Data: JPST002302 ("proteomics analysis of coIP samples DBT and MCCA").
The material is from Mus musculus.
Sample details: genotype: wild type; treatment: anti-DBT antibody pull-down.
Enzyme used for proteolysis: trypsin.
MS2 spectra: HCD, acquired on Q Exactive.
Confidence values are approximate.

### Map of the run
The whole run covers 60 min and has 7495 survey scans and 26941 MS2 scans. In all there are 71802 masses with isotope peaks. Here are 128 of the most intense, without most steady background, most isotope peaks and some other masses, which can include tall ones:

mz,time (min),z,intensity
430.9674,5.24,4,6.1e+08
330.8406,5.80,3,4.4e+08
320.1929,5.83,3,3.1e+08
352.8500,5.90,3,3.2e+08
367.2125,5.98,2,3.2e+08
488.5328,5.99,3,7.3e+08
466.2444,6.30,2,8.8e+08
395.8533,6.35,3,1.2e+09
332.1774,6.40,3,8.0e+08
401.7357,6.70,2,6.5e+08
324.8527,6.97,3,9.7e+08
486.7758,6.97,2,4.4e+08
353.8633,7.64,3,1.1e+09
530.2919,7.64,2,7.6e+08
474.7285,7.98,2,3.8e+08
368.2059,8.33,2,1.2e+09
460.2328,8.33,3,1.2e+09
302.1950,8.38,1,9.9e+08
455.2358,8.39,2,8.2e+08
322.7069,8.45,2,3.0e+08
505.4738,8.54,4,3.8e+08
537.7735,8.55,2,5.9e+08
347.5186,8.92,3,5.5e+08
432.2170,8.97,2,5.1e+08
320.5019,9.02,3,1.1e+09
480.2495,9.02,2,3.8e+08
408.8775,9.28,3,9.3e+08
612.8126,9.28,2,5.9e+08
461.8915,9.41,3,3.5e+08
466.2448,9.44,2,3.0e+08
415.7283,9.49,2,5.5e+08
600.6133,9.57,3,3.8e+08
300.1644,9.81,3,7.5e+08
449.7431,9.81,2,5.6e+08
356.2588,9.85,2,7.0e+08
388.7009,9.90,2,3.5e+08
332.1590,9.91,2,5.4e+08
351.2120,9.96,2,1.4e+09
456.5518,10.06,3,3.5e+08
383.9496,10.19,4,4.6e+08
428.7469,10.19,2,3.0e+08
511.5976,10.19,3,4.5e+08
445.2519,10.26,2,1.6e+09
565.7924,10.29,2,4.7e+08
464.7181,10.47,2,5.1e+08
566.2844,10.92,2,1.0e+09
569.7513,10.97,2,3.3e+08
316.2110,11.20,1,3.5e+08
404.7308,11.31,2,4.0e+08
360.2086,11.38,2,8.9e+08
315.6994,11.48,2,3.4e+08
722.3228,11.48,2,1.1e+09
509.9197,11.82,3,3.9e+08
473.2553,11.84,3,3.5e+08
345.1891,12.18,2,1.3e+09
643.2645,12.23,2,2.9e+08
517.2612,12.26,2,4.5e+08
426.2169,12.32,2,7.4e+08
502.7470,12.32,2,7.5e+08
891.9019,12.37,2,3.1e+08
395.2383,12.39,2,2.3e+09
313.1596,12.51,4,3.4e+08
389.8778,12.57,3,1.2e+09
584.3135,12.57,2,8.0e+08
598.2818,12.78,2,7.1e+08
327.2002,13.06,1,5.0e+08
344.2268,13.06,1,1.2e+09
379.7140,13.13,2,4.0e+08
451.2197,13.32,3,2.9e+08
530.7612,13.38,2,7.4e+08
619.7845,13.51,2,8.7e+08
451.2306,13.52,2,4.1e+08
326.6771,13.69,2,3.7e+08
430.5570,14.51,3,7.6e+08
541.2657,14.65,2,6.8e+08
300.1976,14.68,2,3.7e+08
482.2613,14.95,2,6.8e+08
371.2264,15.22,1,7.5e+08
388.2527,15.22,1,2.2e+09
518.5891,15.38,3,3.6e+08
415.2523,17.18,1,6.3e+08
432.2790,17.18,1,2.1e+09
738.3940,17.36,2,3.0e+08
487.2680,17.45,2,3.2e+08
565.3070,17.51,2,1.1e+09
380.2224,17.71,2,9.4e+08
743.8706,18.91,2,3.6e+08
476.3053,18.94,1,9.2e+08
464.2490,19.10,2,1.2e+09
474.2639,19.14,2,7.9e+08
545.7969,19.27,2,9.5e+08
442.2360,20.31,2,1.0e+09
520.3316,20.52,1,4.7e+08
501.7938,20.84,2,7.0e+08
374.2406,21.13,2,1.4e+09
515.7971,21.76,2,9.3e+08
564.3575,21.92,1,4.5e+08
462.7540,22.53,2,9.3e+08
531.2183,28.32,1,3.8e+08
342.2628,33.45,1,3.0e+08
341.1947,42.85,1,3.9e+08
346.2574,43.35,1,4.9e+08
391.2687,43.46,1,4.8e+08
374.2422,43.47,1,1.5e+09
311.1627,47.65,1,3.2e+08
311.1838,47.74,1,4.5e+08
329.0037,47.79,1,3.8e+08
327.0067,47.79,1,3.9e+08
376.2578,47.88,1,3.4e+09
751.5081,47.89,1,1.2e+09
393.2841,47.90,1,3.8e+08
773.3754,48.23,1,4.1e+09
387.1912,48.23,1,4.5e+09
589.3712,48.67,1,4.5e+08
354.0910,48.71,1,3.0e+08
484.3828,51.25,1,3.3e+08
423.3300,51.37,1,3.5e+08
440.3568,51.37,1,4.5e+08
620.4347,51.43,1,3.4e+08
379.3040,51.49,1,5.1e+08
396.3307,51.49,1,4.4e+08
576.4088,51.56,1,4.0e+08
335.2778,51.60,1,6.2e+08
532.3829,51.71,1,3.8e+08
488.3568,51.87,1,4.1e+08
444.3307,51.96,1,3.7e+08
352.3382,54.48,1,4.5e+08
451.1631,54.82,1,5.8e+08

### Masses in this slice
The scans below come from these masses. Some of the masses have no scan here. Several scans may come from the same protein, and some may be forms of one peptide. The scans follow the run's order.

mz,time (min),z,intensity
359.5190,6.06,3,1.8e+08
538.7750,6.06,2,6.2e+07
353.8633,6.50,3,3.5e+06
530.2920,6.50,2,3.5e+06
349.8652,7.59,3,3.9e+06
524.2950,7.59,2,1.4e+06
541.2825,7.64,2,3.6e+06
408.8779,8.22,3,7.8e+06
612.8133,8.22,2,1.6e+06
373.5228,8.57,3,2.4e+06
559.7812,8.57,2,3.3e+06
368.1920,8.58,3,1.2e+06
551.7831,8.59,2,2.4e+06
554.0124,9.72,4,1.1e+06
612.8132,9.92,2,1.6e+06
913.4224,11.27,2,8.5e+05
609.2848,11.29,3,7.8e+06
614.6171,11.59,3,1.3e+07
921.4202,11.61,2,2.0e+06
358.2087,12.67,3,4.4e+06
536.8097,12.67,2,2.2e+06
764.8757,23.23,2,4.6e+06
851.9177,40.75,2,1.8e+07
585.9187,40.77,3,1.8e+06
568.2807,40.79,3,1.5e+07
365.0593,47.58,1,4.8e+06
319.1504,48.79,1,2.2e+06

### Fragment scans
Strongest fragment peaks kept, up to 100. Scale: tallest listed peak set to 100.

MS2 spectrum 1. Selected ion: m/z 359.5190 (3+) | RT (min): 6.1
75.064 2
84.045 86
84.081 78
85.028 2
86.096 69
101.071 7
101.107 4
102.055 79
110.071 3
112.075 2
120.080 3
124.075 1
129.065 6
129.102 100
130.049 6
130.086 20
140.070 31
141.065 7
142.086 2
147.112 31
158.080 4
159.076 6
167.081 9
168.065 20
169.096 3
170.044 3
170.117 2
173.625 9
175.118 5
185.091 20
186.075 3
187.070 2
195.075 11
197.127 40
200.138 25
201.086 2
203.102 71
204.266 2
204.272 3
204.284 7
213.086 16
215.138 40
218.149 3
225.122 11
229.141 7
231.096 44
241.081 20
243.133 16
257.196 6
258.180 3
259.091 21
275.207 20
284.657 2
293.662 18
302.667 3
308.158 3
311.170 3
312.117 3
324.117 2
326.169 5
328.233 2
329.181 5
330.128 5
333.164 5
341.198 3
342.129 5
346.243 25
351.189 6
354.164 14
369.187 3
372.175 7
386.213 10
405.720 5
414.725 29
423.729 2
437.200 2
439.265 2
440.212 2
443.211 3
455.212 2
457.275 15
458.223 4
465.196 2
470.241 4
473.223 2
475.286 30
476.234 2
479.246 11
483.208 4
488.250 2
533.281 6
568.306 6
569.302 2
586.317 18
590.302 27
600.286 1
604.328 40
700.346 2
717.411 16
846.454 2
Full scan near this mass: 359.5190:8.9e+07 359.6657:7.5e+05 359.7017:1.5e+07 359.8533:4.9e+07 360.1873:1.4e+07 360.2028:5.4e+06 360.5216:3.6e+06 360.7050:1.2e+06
Proposed peptide: TEELEEAKK (high)
Source protein: Myosin-6 (Myh6, Q02566) (or a close relative)
Annotated peaks: 84.045 is imm E-H2O, 84.081 is imm K-NH3, 86.096 is imm L/I, 101.107 is imm K, 102.055 is imm E, 129.102 is y1-H2O, 130.086 is y1-NH3, 147.112 is y1, 173.625 is y3 2+, 203.102 is a2, 213.086 is b2-H2O, 229.141 is y4-H2O 2+, 231.096 is b2, 257.196 is y2-H2O, 258.180 is y2-NH3, 275.207 is y2, 293.662 is y5-H2O 2+, 302.667 is y5 2+, 311.170 is internal EAK-H2O, 312.117 is internal EEA-H2O, 328.233 is y3-H2O, 329.181 is internal EAK, 330.128 is internal EEA, 342.129 is b3-H2O, 346.243 is y3, 354.164 is internal EEL-H2O, 372.175 is internal EEL, 414.725 is y7-H2O 2+, 423.729 is y7 2+, 443.211 is internal LEEA, 455.212 is b4-H2O, 457.275 is y4-H2O, 458.223 is internal EEAK, 473.223 is b4, 475.286 is y4, 479.246 is y8-H2O 2+, 488.250 is y8 2+, 586.317 is y5-H2O, 604.328 is y5, 717.411 is y6, 846.454 is y7

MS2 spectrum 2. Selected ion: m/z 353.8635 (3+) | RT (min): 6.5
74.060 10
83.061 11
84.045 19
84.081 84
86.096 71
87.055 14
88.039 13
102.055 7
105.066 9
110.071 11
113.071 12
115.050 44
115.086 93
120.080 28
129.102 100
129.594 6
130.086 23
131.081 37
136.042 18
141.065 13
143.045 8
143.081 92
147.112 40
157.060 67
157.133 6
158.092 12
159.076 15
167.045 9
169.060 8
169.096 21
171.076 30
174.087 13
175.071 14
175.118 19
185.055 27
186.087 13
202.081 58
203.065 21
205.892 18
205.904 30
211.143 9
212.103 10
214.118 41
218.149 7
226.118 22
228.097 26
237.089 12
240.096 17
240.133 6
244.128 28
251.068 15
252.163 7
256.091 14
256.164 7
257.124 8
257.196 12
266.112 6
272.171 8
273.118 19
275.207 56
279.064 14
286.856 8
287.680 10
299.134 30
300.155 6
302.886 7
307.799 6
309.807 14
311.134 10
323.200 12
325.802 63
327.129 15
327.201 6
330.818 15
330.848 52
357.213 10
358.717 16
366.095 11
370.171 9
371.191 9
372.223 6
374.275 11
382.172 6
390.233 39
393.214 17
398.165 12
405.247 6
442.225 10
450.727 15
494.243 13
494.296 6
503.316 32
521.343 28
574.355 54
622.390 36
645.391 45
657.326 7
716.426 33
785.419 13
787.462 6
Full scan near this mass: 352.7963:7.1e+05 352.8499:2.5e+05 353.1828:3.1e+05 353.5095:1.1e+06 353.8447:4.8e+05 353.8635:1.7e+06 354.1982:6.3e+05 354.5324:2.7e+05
Proposed peptide: SNAAAAALDKK (high)
Source protein: Myosin-6 (Myh6, Q02566) (or a close relative)
Annotated peaks: 74.060 is y1 2+, 84.081 is imm K-NH3, 86.096 is imm L/I, 87.055 is imm N, 88.039 is imm D, 129.102 is y1-H2O, 129.594 is y2-NH3 2+, 130.086 is y1-NH3, 147.112 is y1, 174.087 is a2, 185.055 is b2-NH3, 202.081 is b2, 214.118 is internal AAA, 252.163 is y4 2+, 256.091 is b3-NH3, 256.164 is internal AAL, 257.124 is internal NAA, 257.196 is y2-H2O, 273.118 is b3, 275.207 is y2, 287.680 is y5 2+, 300.155 is internal ALD, 323.200 is y6 2+, 327.129 is b4-NH3, 327.201 is internal AAAL, 357.213 is internal LDK, 358.717 is y7 2+, 371.191 is internal AALD, 372.223 is y3-H2O, 390.233 is y3, 398.165 is b5-NH3, 503.316 is y4, 574.355 is y5, 645.391 is y6, 716.426 is y7, 787.462 is y8

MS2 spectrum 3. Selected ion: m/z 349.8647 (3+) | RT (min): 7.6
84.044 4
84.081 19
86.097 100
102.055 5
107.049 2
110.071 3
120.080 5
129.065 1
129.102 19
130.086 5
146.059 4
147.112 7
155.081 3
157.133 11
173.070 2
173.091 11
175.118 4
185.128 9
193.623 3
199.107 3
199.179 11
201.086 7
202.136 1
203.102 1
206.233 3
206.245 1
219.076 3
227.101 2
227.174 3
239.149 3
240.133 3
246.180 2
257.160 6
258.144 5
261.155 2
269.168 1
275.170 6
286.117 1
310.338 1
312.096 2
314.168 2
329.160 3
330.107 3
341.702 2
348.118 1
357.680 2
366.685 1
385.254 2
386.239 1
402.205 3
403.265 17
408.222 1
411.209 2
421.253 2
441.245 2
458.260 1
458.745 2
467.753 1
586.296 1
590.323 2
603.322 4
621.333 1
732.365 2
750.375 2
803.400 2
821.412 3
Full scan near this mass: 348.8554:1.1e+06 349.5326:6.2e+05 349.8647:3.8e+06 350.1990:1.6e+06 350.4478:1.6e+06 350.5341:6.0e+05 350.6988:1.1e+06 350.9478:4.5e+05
Proposed peptide: ILAEW[Dioxidation]KQK (fairly high)
Source protein: Myosin-6 (Myh6, Q02566) (or a close relative)
Annotated peaks: 84.044 is imm E-H2O, 84.081 is imm K-NH3, 86.097 is imm L/I, 102.055 is imm E, 129.102 is y1-H2O, 130.086 is y1-NH3, 147.112 is y1, 157.133 is internal LA-CO, 173.091 is internal AE-CO, 185.128 is internal LA, 193.623 is y3-NH3 2+, 199.179 is a2, 201.086 is internal AE, 202.136 is y3 2+, 227.174 is b2, 257.160 is y2-H2O, 258.144 is y2-NH3, 275.170 is y2, 314.168 is internal LAE, 330.107 is internal EW[Dioxidation]-H2O, 348.118 is internal EW[Dioxidation], 366.685 is y5-H2O 2+, 385.254 is y3-H2O, 386.239 is y3-NH3, 402.205 is y6-H2O 2+, 403.265 is y3, 411.209 is y6 2+, 458.745 is y7-H2O 2+, 467.753 is y7 2+, 603.322 is y4-H2O, 621.333 is y4, 732.365 is y5-H2O, 750.375 is y5, 803.400 is y6-H2O, 821.412 is y6

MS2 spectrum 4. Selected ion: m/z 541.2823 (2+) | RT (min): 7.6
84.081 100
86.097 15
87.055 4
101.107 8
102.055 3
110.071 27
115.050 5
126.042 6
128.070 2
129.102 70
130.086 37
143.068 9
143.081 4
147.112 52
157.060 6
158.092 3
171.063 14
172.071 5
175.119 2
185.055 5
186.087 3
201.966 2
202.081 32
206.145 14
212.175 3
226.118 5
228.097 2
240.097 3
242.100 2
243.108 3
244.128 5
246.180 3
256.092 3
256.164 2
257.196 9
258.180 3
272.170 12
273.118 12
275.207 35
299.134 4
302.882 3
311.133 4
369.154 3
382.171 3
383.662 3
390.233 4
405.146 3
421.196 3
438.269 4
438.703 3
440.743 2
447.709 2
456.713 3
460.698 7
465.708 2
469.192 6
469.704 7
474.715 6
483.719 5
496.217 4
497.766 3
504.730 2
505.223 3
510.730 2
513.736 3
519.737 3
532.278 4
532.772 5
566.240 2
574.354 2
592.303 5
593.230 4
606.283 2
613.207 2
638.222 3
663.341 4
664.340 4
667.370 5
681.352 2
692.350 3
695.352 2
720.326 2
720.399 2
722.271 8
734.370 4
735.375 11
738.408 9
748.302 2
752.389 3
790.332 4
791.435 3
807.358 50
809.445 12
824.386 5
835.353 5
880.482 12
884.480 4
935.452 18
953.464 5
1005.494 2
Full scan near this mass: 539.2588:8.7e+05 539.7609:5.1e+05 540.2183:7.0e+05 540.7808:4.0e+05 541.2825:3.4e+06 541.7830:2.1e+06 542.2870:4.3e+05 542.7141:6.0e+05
Proposed peptide: none found

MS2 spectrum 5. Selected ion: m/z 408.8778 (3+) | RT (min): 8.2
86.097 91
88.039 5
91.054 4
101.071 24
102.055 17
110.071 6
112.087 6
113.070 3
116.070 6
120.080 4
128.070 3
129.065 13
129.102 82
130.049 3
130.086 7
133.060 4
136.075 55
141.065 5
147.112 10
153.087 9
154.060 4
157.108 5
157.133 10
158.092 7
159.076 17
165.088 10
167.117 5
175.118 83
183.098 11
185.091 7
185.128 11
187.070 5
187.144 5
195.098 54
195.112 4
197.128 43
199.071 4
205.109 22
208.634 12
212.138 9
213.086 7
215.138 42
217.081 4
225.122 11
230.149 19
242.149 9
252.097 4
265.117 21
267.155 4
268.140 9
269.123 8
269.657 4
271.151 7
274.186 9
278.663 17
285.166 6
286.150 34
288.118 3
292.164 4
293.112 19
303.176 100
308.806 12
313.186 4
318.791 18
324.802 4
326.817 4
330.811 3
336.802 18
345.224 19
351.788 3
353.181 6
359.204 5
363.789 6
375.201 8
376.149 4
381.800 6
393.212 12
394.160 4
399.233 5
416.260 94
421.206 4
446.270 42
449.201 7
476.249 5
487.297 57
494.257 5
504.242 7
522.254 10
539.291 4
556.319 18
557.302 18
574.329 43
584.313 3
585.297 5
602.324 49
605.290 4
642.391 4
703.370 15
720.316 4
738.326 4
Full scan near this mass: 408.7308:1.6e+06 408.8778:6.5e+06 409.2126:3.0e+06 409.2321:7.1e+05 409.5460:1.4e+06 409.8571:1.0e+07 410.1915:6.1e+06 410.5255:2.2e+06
Proposed peptide: TKYETDAIQR (high)
Source protein: Myosin-6 (Myh6, Q02566) (or a close relative)
Annotated peaks: 86.097 is imm L/I, 88.039 is imm D, 101.071 is imm Q, 102.055 is imm E, 112.087 is imm R-NH3, 136.075 is imm Y, 157.108 is y1-H2O, 157.133 is internal AI-CO, 158.092 is y1-NH3, 159.076 is internal DA-CO, 175.118 is y1, 185.128 is internal AI, 187.070 is internal DA, 199.071 is internal TD-H2O, 208.634 is y3 2+, 212.138 is b2-H2O, 217.081 is internal TD, 230.149 is b2, 242.149 is internal IQ, 265.117 is internal YE-CO, 285.166 is y2-H2O, 286.150 is y2-NH3, 288.118 is internal TDA, 292.164 is internal KY, 293.112 is internal YE, 303.176 is y2, 313.186 is internal AIQ, 375.201 is b3-H2O, 376.149 is internal YET-H2O, 393.212 is b3, 394.160 is internal YET, 399.233 is y3-NH3, 416.260 is y3, 421.206 is internal KYE, 487.297 is y4, 494.257 is a4, 504.242 is b4-H2O, 522.254 is b4, 584.313 is y5-H2O, 585.297 is y5-NH3, 602.324 is y5, 605.290 is b5-H2O, 703.370 is y6, 720.316 is b6-H2O, 738.326 is b6

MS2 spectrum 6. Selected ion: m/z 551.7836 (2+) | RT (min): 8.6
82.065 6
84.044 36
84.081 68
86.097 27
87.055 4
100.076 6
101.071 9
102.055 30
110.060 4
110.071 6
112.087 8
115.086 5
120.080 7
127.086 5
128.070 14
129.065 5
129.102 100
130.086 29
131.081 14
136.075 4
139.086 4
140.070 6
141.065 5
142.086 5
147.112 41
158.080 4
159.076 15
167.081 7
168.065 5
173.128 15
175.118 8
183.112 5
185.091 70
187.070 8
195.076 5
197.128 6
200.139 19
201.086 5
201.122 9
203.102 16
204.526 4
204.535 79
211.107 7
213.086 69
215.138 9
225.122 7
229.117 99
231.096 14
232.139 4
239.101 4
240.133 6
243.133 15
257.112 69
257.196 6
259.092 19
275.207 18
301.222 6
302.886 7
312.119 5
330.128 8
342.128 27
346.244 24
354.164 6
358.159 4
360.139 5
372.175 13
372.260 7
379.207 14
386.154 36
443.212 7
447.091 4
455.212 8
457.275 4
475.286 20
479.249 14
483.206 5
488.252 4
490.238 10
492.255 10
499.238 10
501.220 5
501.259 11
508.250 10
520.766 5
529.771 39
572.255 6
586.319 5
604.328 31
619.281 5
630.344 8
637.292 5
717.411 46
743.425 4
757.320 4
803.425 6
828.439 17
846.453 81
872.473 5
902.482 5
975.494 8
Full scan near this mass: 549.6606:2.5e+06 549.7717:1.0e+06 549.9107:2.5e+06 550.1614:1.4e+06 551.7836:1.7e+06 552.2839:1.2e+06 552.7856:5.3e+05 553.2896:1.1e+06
Relative to scan 1, this peptide measures about 26.02 Da heavier. The peaks in common include that scan's y1, y2, y3, y4, y5, y6, y7 and y8 2+. Moved by the same mass: that scan's b2 to 257.112, b4 to 499.238.
Proposed peptide: [Delta:H(2)C(2)]-TEELEEAKK (fairly high)
Source protein: Myosin-6 (Myh6, Q02566) (or a close relative)
Annotated peaks: 84.044 is imm E-H2O, 84.081 is imm K-NH3, 86.097 is imm L/I, 100.076 is a1, 102.055 is imm E, 128.070 is b1, 129.102 is y1-H2O, 130.086 is y1-NH3, 147.112 is y1, 229.117 is a2, 239.101 is b2-H2O, 257.112 is b2, 257.196 is y2-H2O, 275.207 is y2, 312.119 is internal EEA-H2O, 330.128 is internal EEA, 346.244 is y3, 354.164 is internal EEL-H2O, 358.159 is a3, 372.175 is internal EEL, 386.154 is b3, 443.212 is internal LEEA, 457.275 is y4-H2O, 475.286 is y4, 479.249 is y8-H2O 2+, 488.252 is y8 2+, 499.238 is b4, 501.220 is internal EELE, 586.319 is y5-H2O, 604.328 is y5, 717.411 is y6, 757.320 is b6, 828.439 is y7-H2O, 846.453 is y7, 975.494 is y8

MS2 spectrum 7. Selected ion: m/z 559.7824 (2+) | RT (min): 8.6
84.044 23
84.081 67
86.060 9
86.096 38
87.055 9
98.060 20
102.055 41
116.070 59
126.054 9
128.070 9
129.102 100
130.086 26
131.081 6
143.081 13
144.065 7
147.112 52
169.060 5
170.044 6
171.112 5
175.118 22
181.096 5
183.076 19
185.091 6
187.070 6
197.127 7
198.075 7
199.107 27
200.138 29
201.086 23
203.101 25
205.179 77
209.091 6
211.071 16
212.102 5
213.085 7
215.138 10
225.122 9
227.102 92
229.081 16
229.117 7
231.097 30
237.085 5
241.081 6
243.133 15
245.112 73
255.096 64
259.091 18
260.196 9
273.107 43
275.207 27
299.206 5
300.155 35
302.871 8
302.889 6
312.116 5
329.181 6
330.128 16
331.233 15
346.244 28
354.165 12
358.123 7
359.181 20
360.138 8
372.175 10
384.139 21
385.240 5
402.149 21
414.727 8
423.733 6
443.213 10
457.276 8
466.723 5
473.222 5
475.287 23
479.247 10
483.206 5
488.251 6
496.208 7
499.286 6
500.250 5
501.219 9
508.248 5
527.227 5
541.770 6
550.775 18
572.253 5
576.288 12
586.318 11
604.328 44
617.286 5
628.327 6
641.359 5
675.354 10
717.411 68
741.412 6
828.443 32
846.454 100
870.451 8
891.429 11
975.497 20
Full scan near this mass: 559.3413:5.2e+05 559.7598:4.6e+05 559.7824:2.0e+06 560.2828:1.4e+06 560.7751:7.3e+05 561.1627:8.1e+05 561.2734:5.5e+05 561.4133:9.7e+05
Against scan 1, this peptide measures about 42.02 Da heavier. Recurring here: that scan's y2, y3, y4, y5, y6, y7, y7 2+ and y8 2+. Shifted by that mass: that scan's b2 to 273.107.
Proposed peptide: [Acetyl]-TEELEEAKK (fairly high)
Source protein: Myosin-6 (Myh6, Q02566) (or a close relative)
Annotated peaks: 84.044 is imm E-H2O, 84.081 is imm K-NH3, 86.096 is imm L/I, 102.055 is imm E, 116.070 is a1, 129.102 is y1-H2O, 130.086 is y1-NH3, 144.065 is b1, 147.112 is y1, 183.076 is internal EA-H2O, 200.138 is internal AK, 201.086 is internal EA, 215.138 is internal EL-CO, 225.122 is internal EL-H2O, 231.097 is internal EE-CO, 241.081 is internal EE-H2O, 243.133 is internal EL, 245.112 is a2, 255.096 is b2-H2O, 259.091 is internal EE, 273.107 is b2, 275.207 is y2, 312.116 is internal EEA-H2O, 329.181 is internal EAK, 330.128 is internal EEA, 346.244 is y3, 354.165 is internal EEL-H2O, 372.175 is internal EEL, 384.139 is b3-H2O, 402.149 is b3, 414.727 is y7-H2O 2+, 423.733 is y7 2+, 443.213 is internal LEEA, 457.276 is y4-H2O, 475.287 is y4, 479.247 is y8-H2O 2+, 488.251 is y8 2+, 501.219 is internal EELE, 550.775 is precursor-H2O 2+, 586.318 is y5-H2O, 604.328 is y5, 717.411 is y6, 828.443 is y7-H2O, 846.454 is y7, 975.497 is y8

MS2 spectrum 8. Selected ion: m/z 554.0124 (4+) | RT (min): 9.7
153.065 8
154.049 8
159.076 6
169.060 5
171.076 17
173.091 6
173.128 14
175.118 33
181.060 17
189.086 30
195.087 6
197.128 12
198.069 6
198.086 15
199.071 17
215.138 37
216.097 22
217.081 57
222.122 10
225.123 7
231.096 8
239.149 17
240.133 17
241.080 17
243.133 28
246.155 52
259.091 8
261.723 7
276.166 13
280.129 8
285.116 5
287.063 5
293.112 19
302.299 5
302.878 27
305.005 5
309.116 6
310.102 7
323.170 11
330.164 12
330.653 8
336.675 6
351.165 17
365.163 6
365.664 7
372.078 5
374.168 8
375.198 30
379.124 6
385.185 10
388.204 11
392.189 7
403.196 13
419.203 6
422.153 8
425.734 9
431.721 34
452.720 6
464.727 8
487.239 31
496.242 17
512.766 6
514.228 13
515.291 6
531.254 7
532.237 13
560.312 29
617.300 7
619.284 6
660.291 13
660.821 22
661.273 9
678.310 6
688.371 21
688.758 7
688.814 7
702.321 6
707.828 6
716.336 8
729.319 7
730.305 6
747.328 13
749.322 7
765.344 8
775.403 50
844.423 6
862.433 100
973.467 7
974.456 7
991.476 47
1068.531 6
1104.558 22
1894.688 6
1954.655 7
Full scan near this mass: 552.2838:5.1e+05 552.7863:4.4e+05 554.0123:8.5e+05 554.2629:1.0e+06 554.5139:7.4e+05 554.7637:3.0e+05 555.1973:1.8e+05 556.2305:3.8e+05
Proposed peptide: QKYEESQSELESSQK[Carbamidomethyl]EAR (fairly high)
Source protein: Myosin-6 (Myh6, Q02566) (or a close relative)
Annotated peaks: 175.118 is y1, 189.086 is internal ES-CO, 198.086 is internal SQ-H2O, 199.071 is internal ES-H2O, 215.138 is internal EL-CO, 216.097 is internal SQ, 217.081 is internal ES, 225.123 is internal EL-H2O, 231.096 is internal EE-CO, 239.149 is b2-H2O, 240.133 is b2-NH3, 241.080 is internal EE-H2O, 243.133 is internal EL, 246.155 is y2, 259.091 is internal EE, 293.112 is internal YE, 330.164 is internal SEL, 330.653 is b5-H2O 2+, 374.168 is b6-H2O 2+, 375.198 is y3, 388.204 is y6 2+, 403.196 is b3-NH3, 422.153 is internal YEE, 431.721 is y7 2+, 487.239 is y8-H2O 2+, 496.242 is y8 2+, 531.254 is b4-H2O, 532.237 is b4-NH3, 560.312 is y4, 617.300 is y10 2+, 660.291 is b5-H2O, 660.821 is y11 2+, 678.310 is b5, 688.371 is y5, 716.336 is y12-NH3 2+, 747.328 is b6-H2O, 765.344 is b6, 775.403 is y6, 844.423 is y7-H2O, 862.433 is y7, 973.467 is y8-H2O, 974.456 is y8-NH3, 991.476 is y8, 1104.558 is y9

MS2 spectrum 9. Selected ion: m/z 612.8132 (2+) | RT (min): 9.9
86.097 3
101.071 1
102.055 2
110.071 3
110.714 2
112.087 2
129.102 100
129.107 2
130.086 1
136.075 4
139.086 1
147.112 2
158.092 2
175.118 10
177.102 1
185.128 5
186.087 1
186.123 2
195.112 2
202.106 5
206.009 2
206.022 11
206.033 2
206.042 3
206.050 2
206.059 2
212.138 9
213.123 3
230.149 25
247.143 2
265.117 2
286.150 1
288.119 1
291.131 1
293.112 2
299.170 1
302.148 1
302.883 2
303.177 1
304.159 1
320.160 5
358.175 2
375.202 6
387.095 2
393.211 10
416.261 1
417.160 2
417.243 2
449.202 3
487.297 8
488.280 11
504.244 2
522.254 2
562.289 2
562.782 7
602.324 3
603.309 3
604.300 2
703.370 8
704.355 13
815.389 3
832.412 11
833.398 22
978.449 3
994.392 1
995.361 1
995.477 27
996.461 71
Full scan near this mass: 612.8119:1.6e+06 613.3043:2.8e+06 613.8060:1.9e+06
The same neutral mass as scan 5, at another charge, but 2 min later. The peaks in common include that scan's b3, b4, y1, y2, y3, y4, y5 and y6.
Proposed peptide: TKYETDAIQR (high)
Source protein: Myosin-6 (Myh6, Q02566) (or a close relative)
Annotated peaks: 86.097 is imm L/I, 101.071 is imm Q, 102.055 is imm E, 112.087 is imm R-NH3, 136.075 is imm Y, 158.092 is y1-NH3, 175.118 is y1, 212.138 is b2-H2O, 213.123 is b2-NH3, 230.149 is b2, 286.150 is y2-NH3, 288.119 is internal TDA, 303.177 is y2, 375.202 is b3-H2O, 393.211 is b3, 416.261 is y3, 417.160 is internal ETDA, 487.297 is y4, 504.244 is b4-H2O, 522.254 is b4, 562.289 is y9 2+, 602.324 is y5, 604.300 is precursor-NH3 2+, 703.370 is y6, 815.389 is y7-NH3, 832.412 is y7, 978.449 is y8-NH3, 995.477 is y8

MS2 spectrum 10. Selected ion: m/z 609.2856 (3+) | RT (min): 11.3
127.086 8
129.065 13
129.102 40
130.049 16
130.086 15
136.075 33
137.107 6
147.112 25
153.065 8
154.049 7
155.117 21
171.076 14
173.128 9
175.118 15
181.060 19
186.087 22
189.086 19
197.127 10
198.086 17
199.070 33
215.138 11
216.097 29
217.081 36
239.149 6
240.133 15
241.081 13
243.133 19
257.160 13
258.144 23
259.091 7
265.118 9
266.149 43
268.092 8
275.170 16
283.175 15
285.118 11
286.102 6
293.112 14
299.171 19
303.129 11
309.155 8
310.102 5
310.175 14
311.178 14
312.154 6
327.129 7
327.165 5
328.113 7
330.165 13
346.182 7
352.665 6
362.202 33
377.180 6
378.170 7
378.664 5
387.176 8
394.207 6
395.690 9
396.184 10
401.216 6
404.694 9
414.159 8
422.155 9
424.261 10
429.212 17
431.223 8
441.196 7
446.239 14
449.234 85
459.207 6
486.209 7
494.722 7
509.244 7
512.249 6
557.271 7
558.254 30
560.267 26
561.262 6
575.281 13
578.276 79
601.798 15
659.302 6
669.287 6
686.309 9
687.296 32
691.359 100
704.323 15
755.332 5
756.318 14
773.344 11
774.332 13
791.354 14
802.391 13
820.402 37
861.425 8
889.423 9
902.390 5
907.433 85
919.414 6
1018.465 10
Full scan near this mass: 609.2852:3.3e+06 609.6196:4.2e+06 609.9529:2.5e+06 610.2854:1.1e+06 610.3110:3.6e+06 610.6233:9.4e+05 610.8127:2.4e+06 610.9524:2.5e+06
Proposed peptide: [Delta:H(2)C(2)]-QKYEESQSELESSQK (fairly high)
Source protein: Myosin-6 (Myh6, Q02566) (or a close relative)
Annotated peaks: 127.086 is a1, 129.102 is y1-H2O, 130.086 is y1-NH3, 136.075 is imm Y, 147.112 is y1, 189.086 is internal ES-CO, 198.086 is internal SQ-H2O, 199.070 is internal ES-H2O, 215.138 is internal EL-CO, 216.097 is internal SQ, 217.081 is internal ES, 241.081 is internal EE-H2O, 243.133 is internal EL, 257.160 is y2-H2O, 258.144 is y2-NH3, 259.091 is internal EE, 265.118 is internal YE-CO, 266.149 is b2-NH3, 275.170 is y2, 283.175 is b2, 285.118 is internal SQS-H2O, 293.112 is internal YE, 303.129 is internal SQS, 312.154 is internal SEL-H2O, 330.165 is internal SEL, 346.182 is y6 2+, 352.665 is b5 2+, 362.202 is y3, 387.176 is b6-H2O 2+, 396.184 is b6 2+, 422.155 is internal YEE, 429.212 is b3-NH3, 431.223 is y4-H2O, 446.239 is b3, 449.234 is y4, 459.207 is internal SELE, 494.722 is b8-H2O 2+, 509.244 is y9-H2O 2+, 557.271 is b4-H2O, 558.254 is b4-NH3, 560.267 is y5-H2O, 575.281 is b4, 578.276 is y5, 686.309 is b5-H2O, 687.296 is b5-NH3, 691.359 is y6, 704.323 is b5, 773.344 is b6-H2O, 774.332 is b6-NH3, 791.354 is b6, 802.391 is y7-H2O, 820.402 is y7, 889.423 is y8-H2O, 902.390 is b7-NH3, 907.433 is y8, 919.414 is b7, 1018.465 is y9-NH3

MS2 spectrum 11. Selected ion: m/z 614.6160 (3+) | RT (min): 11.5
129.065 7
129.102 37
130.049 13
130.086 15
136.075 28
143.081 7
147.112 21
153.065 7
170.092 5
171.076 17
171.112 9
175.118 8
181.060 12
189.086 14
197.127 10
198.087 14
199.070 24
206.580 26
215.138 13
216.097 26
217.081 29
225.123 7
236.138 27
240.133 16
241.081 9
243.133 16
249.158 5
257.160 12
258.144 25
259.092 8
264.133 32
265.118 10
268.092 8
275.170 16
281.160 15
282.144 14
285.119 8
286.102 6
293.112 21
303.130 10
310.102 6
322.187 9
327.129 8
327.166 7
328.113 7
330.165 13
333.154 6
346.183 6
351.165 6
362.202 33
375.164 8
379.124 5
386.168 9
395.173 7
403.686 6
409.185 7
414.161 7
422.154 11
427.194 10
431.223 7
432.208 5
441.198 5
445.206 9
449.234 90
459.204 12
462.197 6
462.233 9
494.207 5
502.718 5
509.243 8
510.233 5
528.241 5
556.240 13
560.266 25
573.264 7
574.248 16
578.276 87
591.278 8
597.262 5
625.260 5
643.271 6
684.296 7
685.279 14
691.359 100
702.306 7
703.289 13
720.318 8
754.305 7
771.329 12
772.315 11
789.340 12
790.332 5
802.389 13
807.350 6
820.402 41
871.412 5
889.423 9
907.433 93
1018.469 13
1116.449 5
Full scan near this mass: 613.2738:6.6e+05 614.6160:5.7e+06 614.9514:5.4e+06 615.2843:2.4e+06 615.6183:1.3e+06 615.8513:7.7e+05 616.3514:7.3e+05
Relative to scan 10, the neutral mass is about 15.99 Da heavier. Recurring here: that scan's y2, y3, y4, y5, y6, y6 2+, y7 and y8. Shifted by that mass: that scan's b3 to 462.233, b4 to 591.278, b5 to 720.318, b6 to 807.350.
Proposed peptide: [Acetyl]-QKYEESQSELESSQK (fairly high)
Source protein: Myosin-6 (Myh6, Q02566) (or a close relative)
Annotated peaks: 129.102 is y1-H2O, 130.086 is y1-NH3, 136.075 is imm Y, 143.081 is a1, 147.112 is y1, 171.076 is b1, 189.086 is internal ES-CO, 198.087 is internal SQ-H2O, 199.070 is internal ES-H2O, 215.138 is internal EL-CO, 216.097 is internal SQ, 217.081 is internal ES, 225.123 is y4 2+, 241.081 is internal EE-H2O, 243.133 is internal EL, 257.160 is y2-H2O, 258.144 is y2-NH3, 259.092 is internal EE, 265.118 is internal YE-CO, 275.170 is y2, 281.160 is b2-H2O, 282.144 is b2-NH3, 285.119 is internal SQS-H2O, 293.112 is internal YE, 303.130 is internal SQS, 330.165 is internal SEL, 346.183 is y6 2+, 362.202 is y3, 395.173 is b6-H2O 2+, 422.154 is internal YEE, 431.223 is y4-H2O, 432.208 is y4-NH3, 445.206 is b3-NH3, 449.234 is y4, 459.204 is b7-H2O 2+, 462.233 is b3, 502.718 is b8-H2O 2+, 509.243 is y9-H2O 2+, 560.266 is y5-H2O, 573.264 is b4-H2O, 574.248 is b4-NH3, 578.276 is y5, 591.278 is b4, 691.359 is y6, 702.306 is b5-H2O, 703.289 is b5-NH3, 720.318 is b5, 789.340 is b6-H2O, 802.389 is y7-H2O, 807.350 is b6, 820.402 is y7, 889.423 is y8-H2O, 907.433 is y8, 1018.469 is y9-NH3

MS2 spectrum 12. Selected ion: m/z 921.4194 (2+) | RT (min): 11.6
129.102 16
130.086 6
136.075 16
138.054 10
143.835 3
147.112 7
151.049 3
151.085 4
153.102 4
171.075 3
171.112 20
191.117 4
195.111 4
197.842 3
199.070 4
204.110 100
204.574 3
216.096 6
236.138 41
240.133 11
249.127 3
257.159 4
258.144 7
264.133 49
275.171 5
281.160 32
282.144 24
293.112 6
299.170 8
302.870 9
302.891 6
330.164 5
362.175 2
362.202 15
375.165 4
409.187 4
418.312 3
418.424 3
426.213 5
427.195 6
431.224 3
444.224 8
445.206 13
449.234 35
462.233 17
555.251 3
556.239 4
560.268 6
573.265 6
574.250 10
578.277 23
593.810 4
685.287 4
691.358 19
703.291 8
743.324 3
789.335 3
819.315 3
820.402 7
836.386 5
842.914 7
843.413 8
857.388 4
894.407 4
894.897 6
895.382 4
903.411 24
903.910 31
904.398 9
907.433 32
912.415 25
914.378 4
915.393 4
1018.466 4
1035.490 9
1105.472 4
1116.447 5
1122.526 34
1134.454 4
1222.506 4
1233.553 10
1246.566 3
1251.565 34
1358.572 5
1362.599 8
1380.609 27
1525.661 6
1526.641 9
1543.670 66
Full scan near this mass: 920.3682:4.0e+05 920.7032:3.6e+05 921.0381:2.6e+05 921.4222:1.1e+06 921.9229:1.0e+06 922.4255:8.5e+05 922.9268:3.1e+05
The same neutral mass as scan 11, at another charge and at about the same time. A modification may sit on another residue here, which would move the fragments between the two sites. The peaks in common include that scan's y1, y2, y3, y4, y5, y6, y7 and y8.
Proposed peptide: QK[Acetyl]YEESQSELESSQK (low); [Acetyl]-QKYEESQSELESSQK (very low)
Source protein: Myosin-6 (Myh6, Q02566) (or a close relative)
Annotated peaks (best match): 129.102 is y1-H2O, 130.086 is y1-NH3, 136.075 is imm Y, 147.112 is y1, 216.096 is internal SQ, 257.159 is y2-H2O, 258.144 is y2-NH3, 275.171 is y2, 281.160 is b2-H2O, 282.144 is b2-NH3, 293.112 is internal YE, 299.170 is b2, 330.164 is internal SEL, 362.202 is y3, 431.224 is y4-H2O, 444.224 is b3-H2O, 445.206 is b3-NH3, 449.234 is y4, 462.233 is b3, 560.268 is y5-H2O, 573.265 is b4-H2O, 574.250 is b4-NH3, 578.277 is y5, 691.358 is y6, 703.291 is b5-NH3, 789.335 is b6-H2O, 820.402 is y7, 857.388 is y14 2+, 907.433 is y8, 912.415 is precursor-H2O 2+, 1018.466 is y9-NH3, 1035.490 is y9, 1122.526 is y10, 1134.454 is b9-NH3, 1233.553 is y11-H2O, 1251.565 is y11, 1362.599 is y12-H2O, 1380.609 is y12, 1525.661 is y13-H2O, 1526.641 is y13-NH3, 1543.670 is y13

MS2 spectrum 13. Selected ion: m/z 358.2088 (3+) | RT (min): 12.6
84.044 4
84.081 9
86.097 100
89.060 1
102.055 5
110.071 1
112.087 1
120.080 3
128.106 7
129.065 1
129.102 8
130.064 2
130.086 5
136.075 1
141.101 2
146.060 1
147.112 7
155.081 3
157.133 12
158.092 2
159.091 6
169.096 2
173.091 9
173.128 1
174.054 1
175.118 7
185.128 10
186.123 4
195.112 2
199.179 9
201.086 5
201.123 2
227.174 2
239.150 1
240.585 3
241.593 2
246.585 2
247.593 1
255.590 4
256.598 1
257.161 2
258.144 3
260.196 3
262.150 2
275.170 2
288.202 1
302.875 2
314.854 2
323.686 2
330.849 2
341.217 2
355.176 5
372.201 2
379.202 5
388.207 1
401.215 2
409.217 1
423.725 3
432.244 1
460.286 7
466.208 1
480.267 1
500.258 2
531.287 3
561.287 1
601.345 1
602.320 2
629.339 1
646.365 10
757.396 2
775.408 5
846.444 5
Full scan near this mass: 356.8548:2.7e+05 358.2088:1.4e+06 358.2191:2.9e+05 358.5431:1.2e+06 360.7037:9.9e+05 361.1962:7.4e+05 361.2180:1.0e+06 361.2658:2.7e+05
Relative to scan 3, this peptide measures about 25.03 Da heavier. Recurring here: that scan's b2, y1 and y2. Shifted by that mass, divided by the ion's charge: that scan's y4 to 646.365, y5 to 775.408, y6 to 846.444, y6 2+ to 423.725, y7 2+ to 480.267.
Proposed peptide: ILAEWK[Carbamidomethyl]QK (fairly high)
Source protein: Myosin-6 (Myh6, Q02566) (or a close relative)
Annotated peaks: 84.044 is imm E-H2O, 84.081 is imm K-NH3, 86.097 is imm L/I, 102.055 is imm E, 129.102 is y1-H2O, 130.086 is y1-NH3, 147.112 is y1, 157.133 is internal LA-CO, 159.091 is imm W, 173.091 is internal AE-CO, 185.128 is internal LA, 199.179 is a2, 201.086 is internal AE, 227.174 is b2, 257.161 is y2-H2O, 258.144 is y2-NH3, 275.170 is y2, 323.686 is y4 2+, 372.201 is internal WK[Carbamidomethyl], 379.202 is y5-H2O 2+, 388.207 is y5 2+, 423.725 is y6 2+, 460.286 is y3, 480.267 is y7 2+, 500.258 is internal WK[Carbamidomethyl]Q, 629.339 is y4-NH3, 646.365 is y4, 757.396 is y5-H2O, 775.408 is y5, 846.444 is y6

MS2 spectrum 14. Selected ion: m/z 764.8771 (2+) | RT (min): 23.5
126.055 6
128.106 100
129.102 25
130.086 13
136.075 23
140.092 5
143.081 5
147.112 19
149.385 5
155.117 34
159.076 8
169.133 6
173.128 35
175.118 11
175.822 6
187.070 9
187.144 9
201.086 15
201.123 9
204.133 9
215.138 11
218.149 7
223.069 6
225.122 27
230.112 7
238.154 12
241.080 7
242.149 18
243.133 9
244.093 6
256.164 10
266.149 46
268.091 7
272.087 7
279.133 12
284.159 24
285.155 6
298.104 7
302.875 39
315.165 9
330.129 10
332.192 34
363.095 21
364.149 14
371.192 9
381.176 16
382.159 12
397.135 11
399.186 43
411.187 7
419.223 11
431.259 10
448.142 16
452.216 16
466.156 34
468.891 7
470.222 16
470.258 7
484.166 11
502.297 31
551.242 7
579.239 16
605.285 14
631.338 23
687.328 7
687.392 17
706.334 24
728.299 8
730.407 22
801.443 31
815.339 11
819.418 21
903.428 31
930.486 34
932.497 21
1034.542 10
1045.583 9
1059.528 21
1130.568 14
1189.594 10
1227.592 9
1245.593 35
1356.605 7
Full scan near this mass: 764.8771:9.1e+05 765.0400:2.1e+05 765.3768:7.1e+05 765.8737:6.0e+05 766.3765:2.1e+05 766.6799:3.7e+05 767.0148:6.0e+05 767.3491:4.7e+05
Proposed peptide: [Acetyl]-LQDAEEAVEAVNAK (fairly high)
Source protein: Myosin-6 (Myh6, Q02566) (or a close relative)
Annotated peaks: 128.106 is a1, 129.102 is y1-H2O, 130.086 is y1-NH3, 147.112 is y1, 159.076 is internal DA-CO, 187.070 is internal DA, 201.086 is internal AE, 201.123 is y2-NH3, 218.149 is y2, 244.093 is internal QD, 256.164 is a2, 266.149 is b2-H2O, 284.159 is b2, 285.155 is internal AVN, 315.165 is y3-NH3, 330.129 is internal AEE, 332.192 is y3, 371.192 is a3, 381.176 is b3-H2O, 382.159 is b3-NH3, 399.186 is b3, 431.259 is y4, 452.216 is b4-H2O, 470.222 is b4, 502.297 is y5, 631.338 is y6, 687.328 is y13 2+, 728.299 is b6, 730.407 is y7, 801.443 is y8, 930.486 is y9, 1059.528 is y10, 1130.568 is y11, 1245.593 is y12

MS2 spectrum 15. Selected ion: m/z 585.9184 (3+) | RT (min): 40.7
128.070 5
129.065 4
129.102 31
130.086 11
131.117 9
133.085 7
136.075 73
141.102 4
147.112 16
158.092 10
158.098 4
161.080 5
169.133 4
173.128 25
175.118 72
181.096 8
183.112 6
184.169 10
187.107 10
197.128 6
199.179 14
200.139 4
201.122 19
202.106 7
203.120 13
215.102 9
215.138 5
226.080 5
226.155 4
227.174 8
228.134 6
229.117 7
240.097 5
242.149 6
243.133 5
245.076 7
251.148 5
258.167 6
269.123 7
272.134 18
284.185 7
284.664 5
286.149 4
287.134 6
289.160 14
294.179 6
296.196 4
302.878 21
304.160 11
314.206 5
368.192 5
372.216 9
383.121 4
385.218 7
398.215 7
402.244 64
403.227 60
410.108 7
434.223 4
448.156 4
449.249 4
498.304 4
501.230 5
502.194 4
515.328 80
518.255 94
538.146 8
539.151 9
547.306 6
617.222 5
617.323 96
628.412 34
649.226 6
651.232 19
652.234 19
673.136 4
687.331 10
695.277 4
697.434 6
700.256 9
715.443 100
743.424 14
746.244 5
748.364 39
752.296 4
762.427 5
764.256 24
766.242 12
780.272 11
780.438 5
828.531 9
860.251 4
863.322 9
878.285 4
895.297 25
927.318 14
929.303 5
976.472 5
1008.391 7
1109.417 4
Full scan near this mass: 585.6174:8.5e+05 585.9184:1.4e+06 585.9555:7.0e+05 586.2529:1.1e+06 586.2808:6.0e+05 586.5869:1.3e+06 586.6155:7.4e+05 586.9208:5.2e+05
Proposed peptide: LQNEIEDLMVDVER with an iron(III) ion in place of three protons (+52.911 Da) (unlocalised) (fairly high)
Source protein: Myosin-6 (Myh6, Q02566) (or a close relative)
Annotated peaks: 158.092 is y1-NH3, 175.118 is y1, 242.149 is b2, 286.149 is y2-H2O, 287.134 is y2-NH3, 304.160 is y2, 385.218 is y3-H2O, 403.227 is y3, 501.230 is y4-NH3, 518.255 is y4, 538.146 is b4, 617.323 is y5, 651.232 is b5, 748.364 is y6, 780.272 is b6, 895.297 is b7, 976.472 is y8, 1008.391 is b8

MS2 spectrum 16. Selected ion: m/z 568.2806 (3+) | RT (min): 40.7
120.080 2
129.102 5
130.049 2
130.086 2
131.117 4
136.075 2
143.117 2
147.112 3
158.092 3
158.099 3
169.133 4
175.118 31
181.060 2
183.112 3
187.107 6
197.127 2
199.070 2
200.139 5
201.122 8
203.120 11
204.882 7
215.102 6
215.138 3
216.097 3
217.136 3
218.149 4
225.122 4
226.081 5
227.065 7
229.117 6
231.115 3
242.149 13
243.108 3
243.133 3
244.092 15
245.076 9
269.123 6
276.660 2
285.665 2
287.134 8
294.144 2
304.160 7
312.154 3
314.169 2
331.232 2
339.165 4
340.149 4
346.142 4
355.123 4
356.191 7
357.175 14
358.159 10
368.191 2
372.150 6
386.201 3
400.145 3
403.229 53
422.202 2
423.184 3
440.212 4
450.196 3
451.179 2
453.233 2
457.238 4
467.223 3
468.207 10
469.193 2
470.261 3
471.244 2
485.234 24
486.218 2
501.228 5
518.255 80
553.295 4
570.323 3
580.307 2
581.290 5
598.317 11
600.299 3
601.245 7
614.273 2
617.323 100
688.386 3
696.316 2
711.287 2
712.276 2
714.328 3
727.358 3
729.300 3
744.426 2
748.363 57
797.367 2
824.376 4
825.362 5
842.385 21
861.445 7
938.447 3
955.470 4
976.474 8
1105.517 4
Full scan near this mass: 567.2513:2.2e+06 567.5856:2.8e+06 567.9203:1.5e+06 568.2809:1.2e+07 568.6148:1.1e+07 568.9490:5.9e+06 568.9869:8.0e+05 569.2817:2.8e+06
Relative to scan 15, this peptide measures about 52.91 Da lighter. The peaks in common include that scan's b2, y1, y2, y3, y4, y5, y6 and y8. Moved by the same mass: scan 15's b4 to 485.234, b5 to 598.317, b6 to 727.358, b7 to 842.385, b8 to 955.470.
Proposed peptide: LQNEIEDLMVDVER (high)
Source protein: Myosin-6 (Myh6, Q02566) (or a close relative)
Annotated peaks: 158.092 is y1-NH3, 175.118 is y1, 187.107 is internal VD-CO, 201.122 is internal DL-CO, 203.120 is internal MV-CO, 215.102 is internal VD, 215.138 is internal EI-CO, 216.097 is internal NE-CO, 225.122 is b2-NH3, 226.081 is internal NE-H2O, 227.065 is internal ED-H2O, 229.117 is internal DL, 231.115 is internal MV, 242.149 is b2, 243.108 is internal QN, 243.133 is internal EI, 244.092 is internal NE, 245.076 is internal ED, 287.134 is y2-NH3, 304.160 is y2, 314.169 is internal VDV, 339.165 is b3-NH3, 340.149 is internal IED-H2O, 346.142 is internal MVD, 356.191 is b3, 357.175 is internal NEI, 358.159 is internal IED, 372.150 is internal QNE, 386.201 is y3-NH3, 403.229 is y3, 457.238 is a4, 467.223 is b4-H2O, 468.207 is b4-NH3, 471.244 is internal IEDL, 485.234 is b4, 486.218 is internal NEIE, 501.228 is y4-NH3, 518.255 is y4, 570.323 is a5, 580.307 is b5-H2O, 581.290 is b5-NH3, 598.317 is b5, 600.299 is y5-NH3, 617.323 is y5, 727.358 is b6, 748.363 is y6, 824.376 is b7-H2O, 825.362 is b7-NH3, 842.385 is b7, 861.445 is y7, 938.447 is b8-NH3, 955.470 is b8, 976.474 is y8, 1105.517 is y9

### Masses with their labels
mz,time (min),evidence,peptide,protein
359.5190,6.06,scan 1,TEELEEAKK,Myh6 (or a close relative)
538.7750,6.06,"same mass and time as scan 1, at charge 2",TEELEEAKK,Myh6 (or a close relative)
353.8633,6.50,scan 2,SNAAAAALDKK,Myh6 (or a close relative)
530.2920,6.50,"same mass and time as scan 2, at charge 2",SNAAAAALDKK,Myh6 (or a close relative)
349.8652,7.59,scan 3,ILAEW[Dioxidation]KQK,Myh6 (or a close relative)
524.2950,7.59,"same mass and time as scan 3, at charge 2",ILAEW[Dioxidation]KQK,Myh6 (or a close relative)
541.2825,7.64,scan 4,not assigned,-
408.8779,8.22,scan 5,TKYETDAIQR,Myh6 (or a close relative)
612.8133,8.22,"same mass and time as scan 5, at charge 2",TKYETDAIQR,Myh6 (or a close relative)
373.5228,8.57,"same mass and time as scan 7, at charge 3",[Acetyl]-TEELEEAKK,Myh6 (or a close relative)
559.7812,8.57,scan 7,[Acetyl]-TEELEEAKK,Myh6 (or a close relative)
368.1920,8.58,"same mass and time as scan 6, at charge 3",[Delta:H(2)C(2)]-TEELEEAKK,Myh6 (or a close relative)
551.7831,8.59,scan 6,[Delta:H(2)C(2)]-TEELEEAKK,Myh6 (or a close relative)
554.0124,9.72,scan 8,QKYEESQSELESSQK[Carbamidomethyl]EAR,Myh6 (or a close relative)
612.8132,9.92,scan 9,TKYETDAIQR,Myh6 (or a close relative)
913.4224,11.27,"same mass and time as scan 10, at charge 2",[Delta:H(2)C(2)]-QKYEESQSELESSQK,Myh6 (or a close relative)
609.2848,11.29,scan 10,[Delta:H(2)C(2)]-QKYEESQSELESSQK,Myh6 (or a close relative)
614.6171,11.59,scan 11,[Acetyl]-QKYEESQSELESSQK,Myh6 (or a close relative)
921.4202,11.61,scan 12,QK[Acetyl]YEESQSELESSQK (site uncertain),Myh6 (or a close relative)
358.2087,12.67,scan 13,ILAEWK[Carbamidomethyl]QK,Myh6 (or a close relative)
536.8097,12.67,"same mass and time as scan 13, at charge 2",ILAEWK[Carbamidomethyl]QK,Myh6 (or a close relative)
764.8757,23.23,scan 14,[Acetyl]-LQDAEEAVEAVNAK,Myh6 (or a close relative)
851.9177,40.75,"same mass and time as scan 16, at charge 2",LQNEIEDLMVDVER,Myh6 (or a close relative)
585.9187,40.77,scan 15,"LQNEIEDLMVDVER and an iron(III) ion in place of three protons (+52.911 Da), position not fixed by the fragments",Myh6 (or a close relative)
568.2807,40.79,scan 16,LQNEIEDLMVDVER,Myh6 (or a close relative)
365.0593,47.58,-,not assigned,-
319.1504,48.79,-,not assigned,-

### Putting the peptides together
- Scans 1, 2, 3, 5, 6, 7, 8, 9, 10, 11, 12, 13, 14, 15 and 16: 8 peptides of Myosin-6 (Myh6, Q02566). These scans cover residues 1375-1393, 1399-1412, 1423-1447 and 1454-1477 of its 1938 residues. Each could also come from a close relative.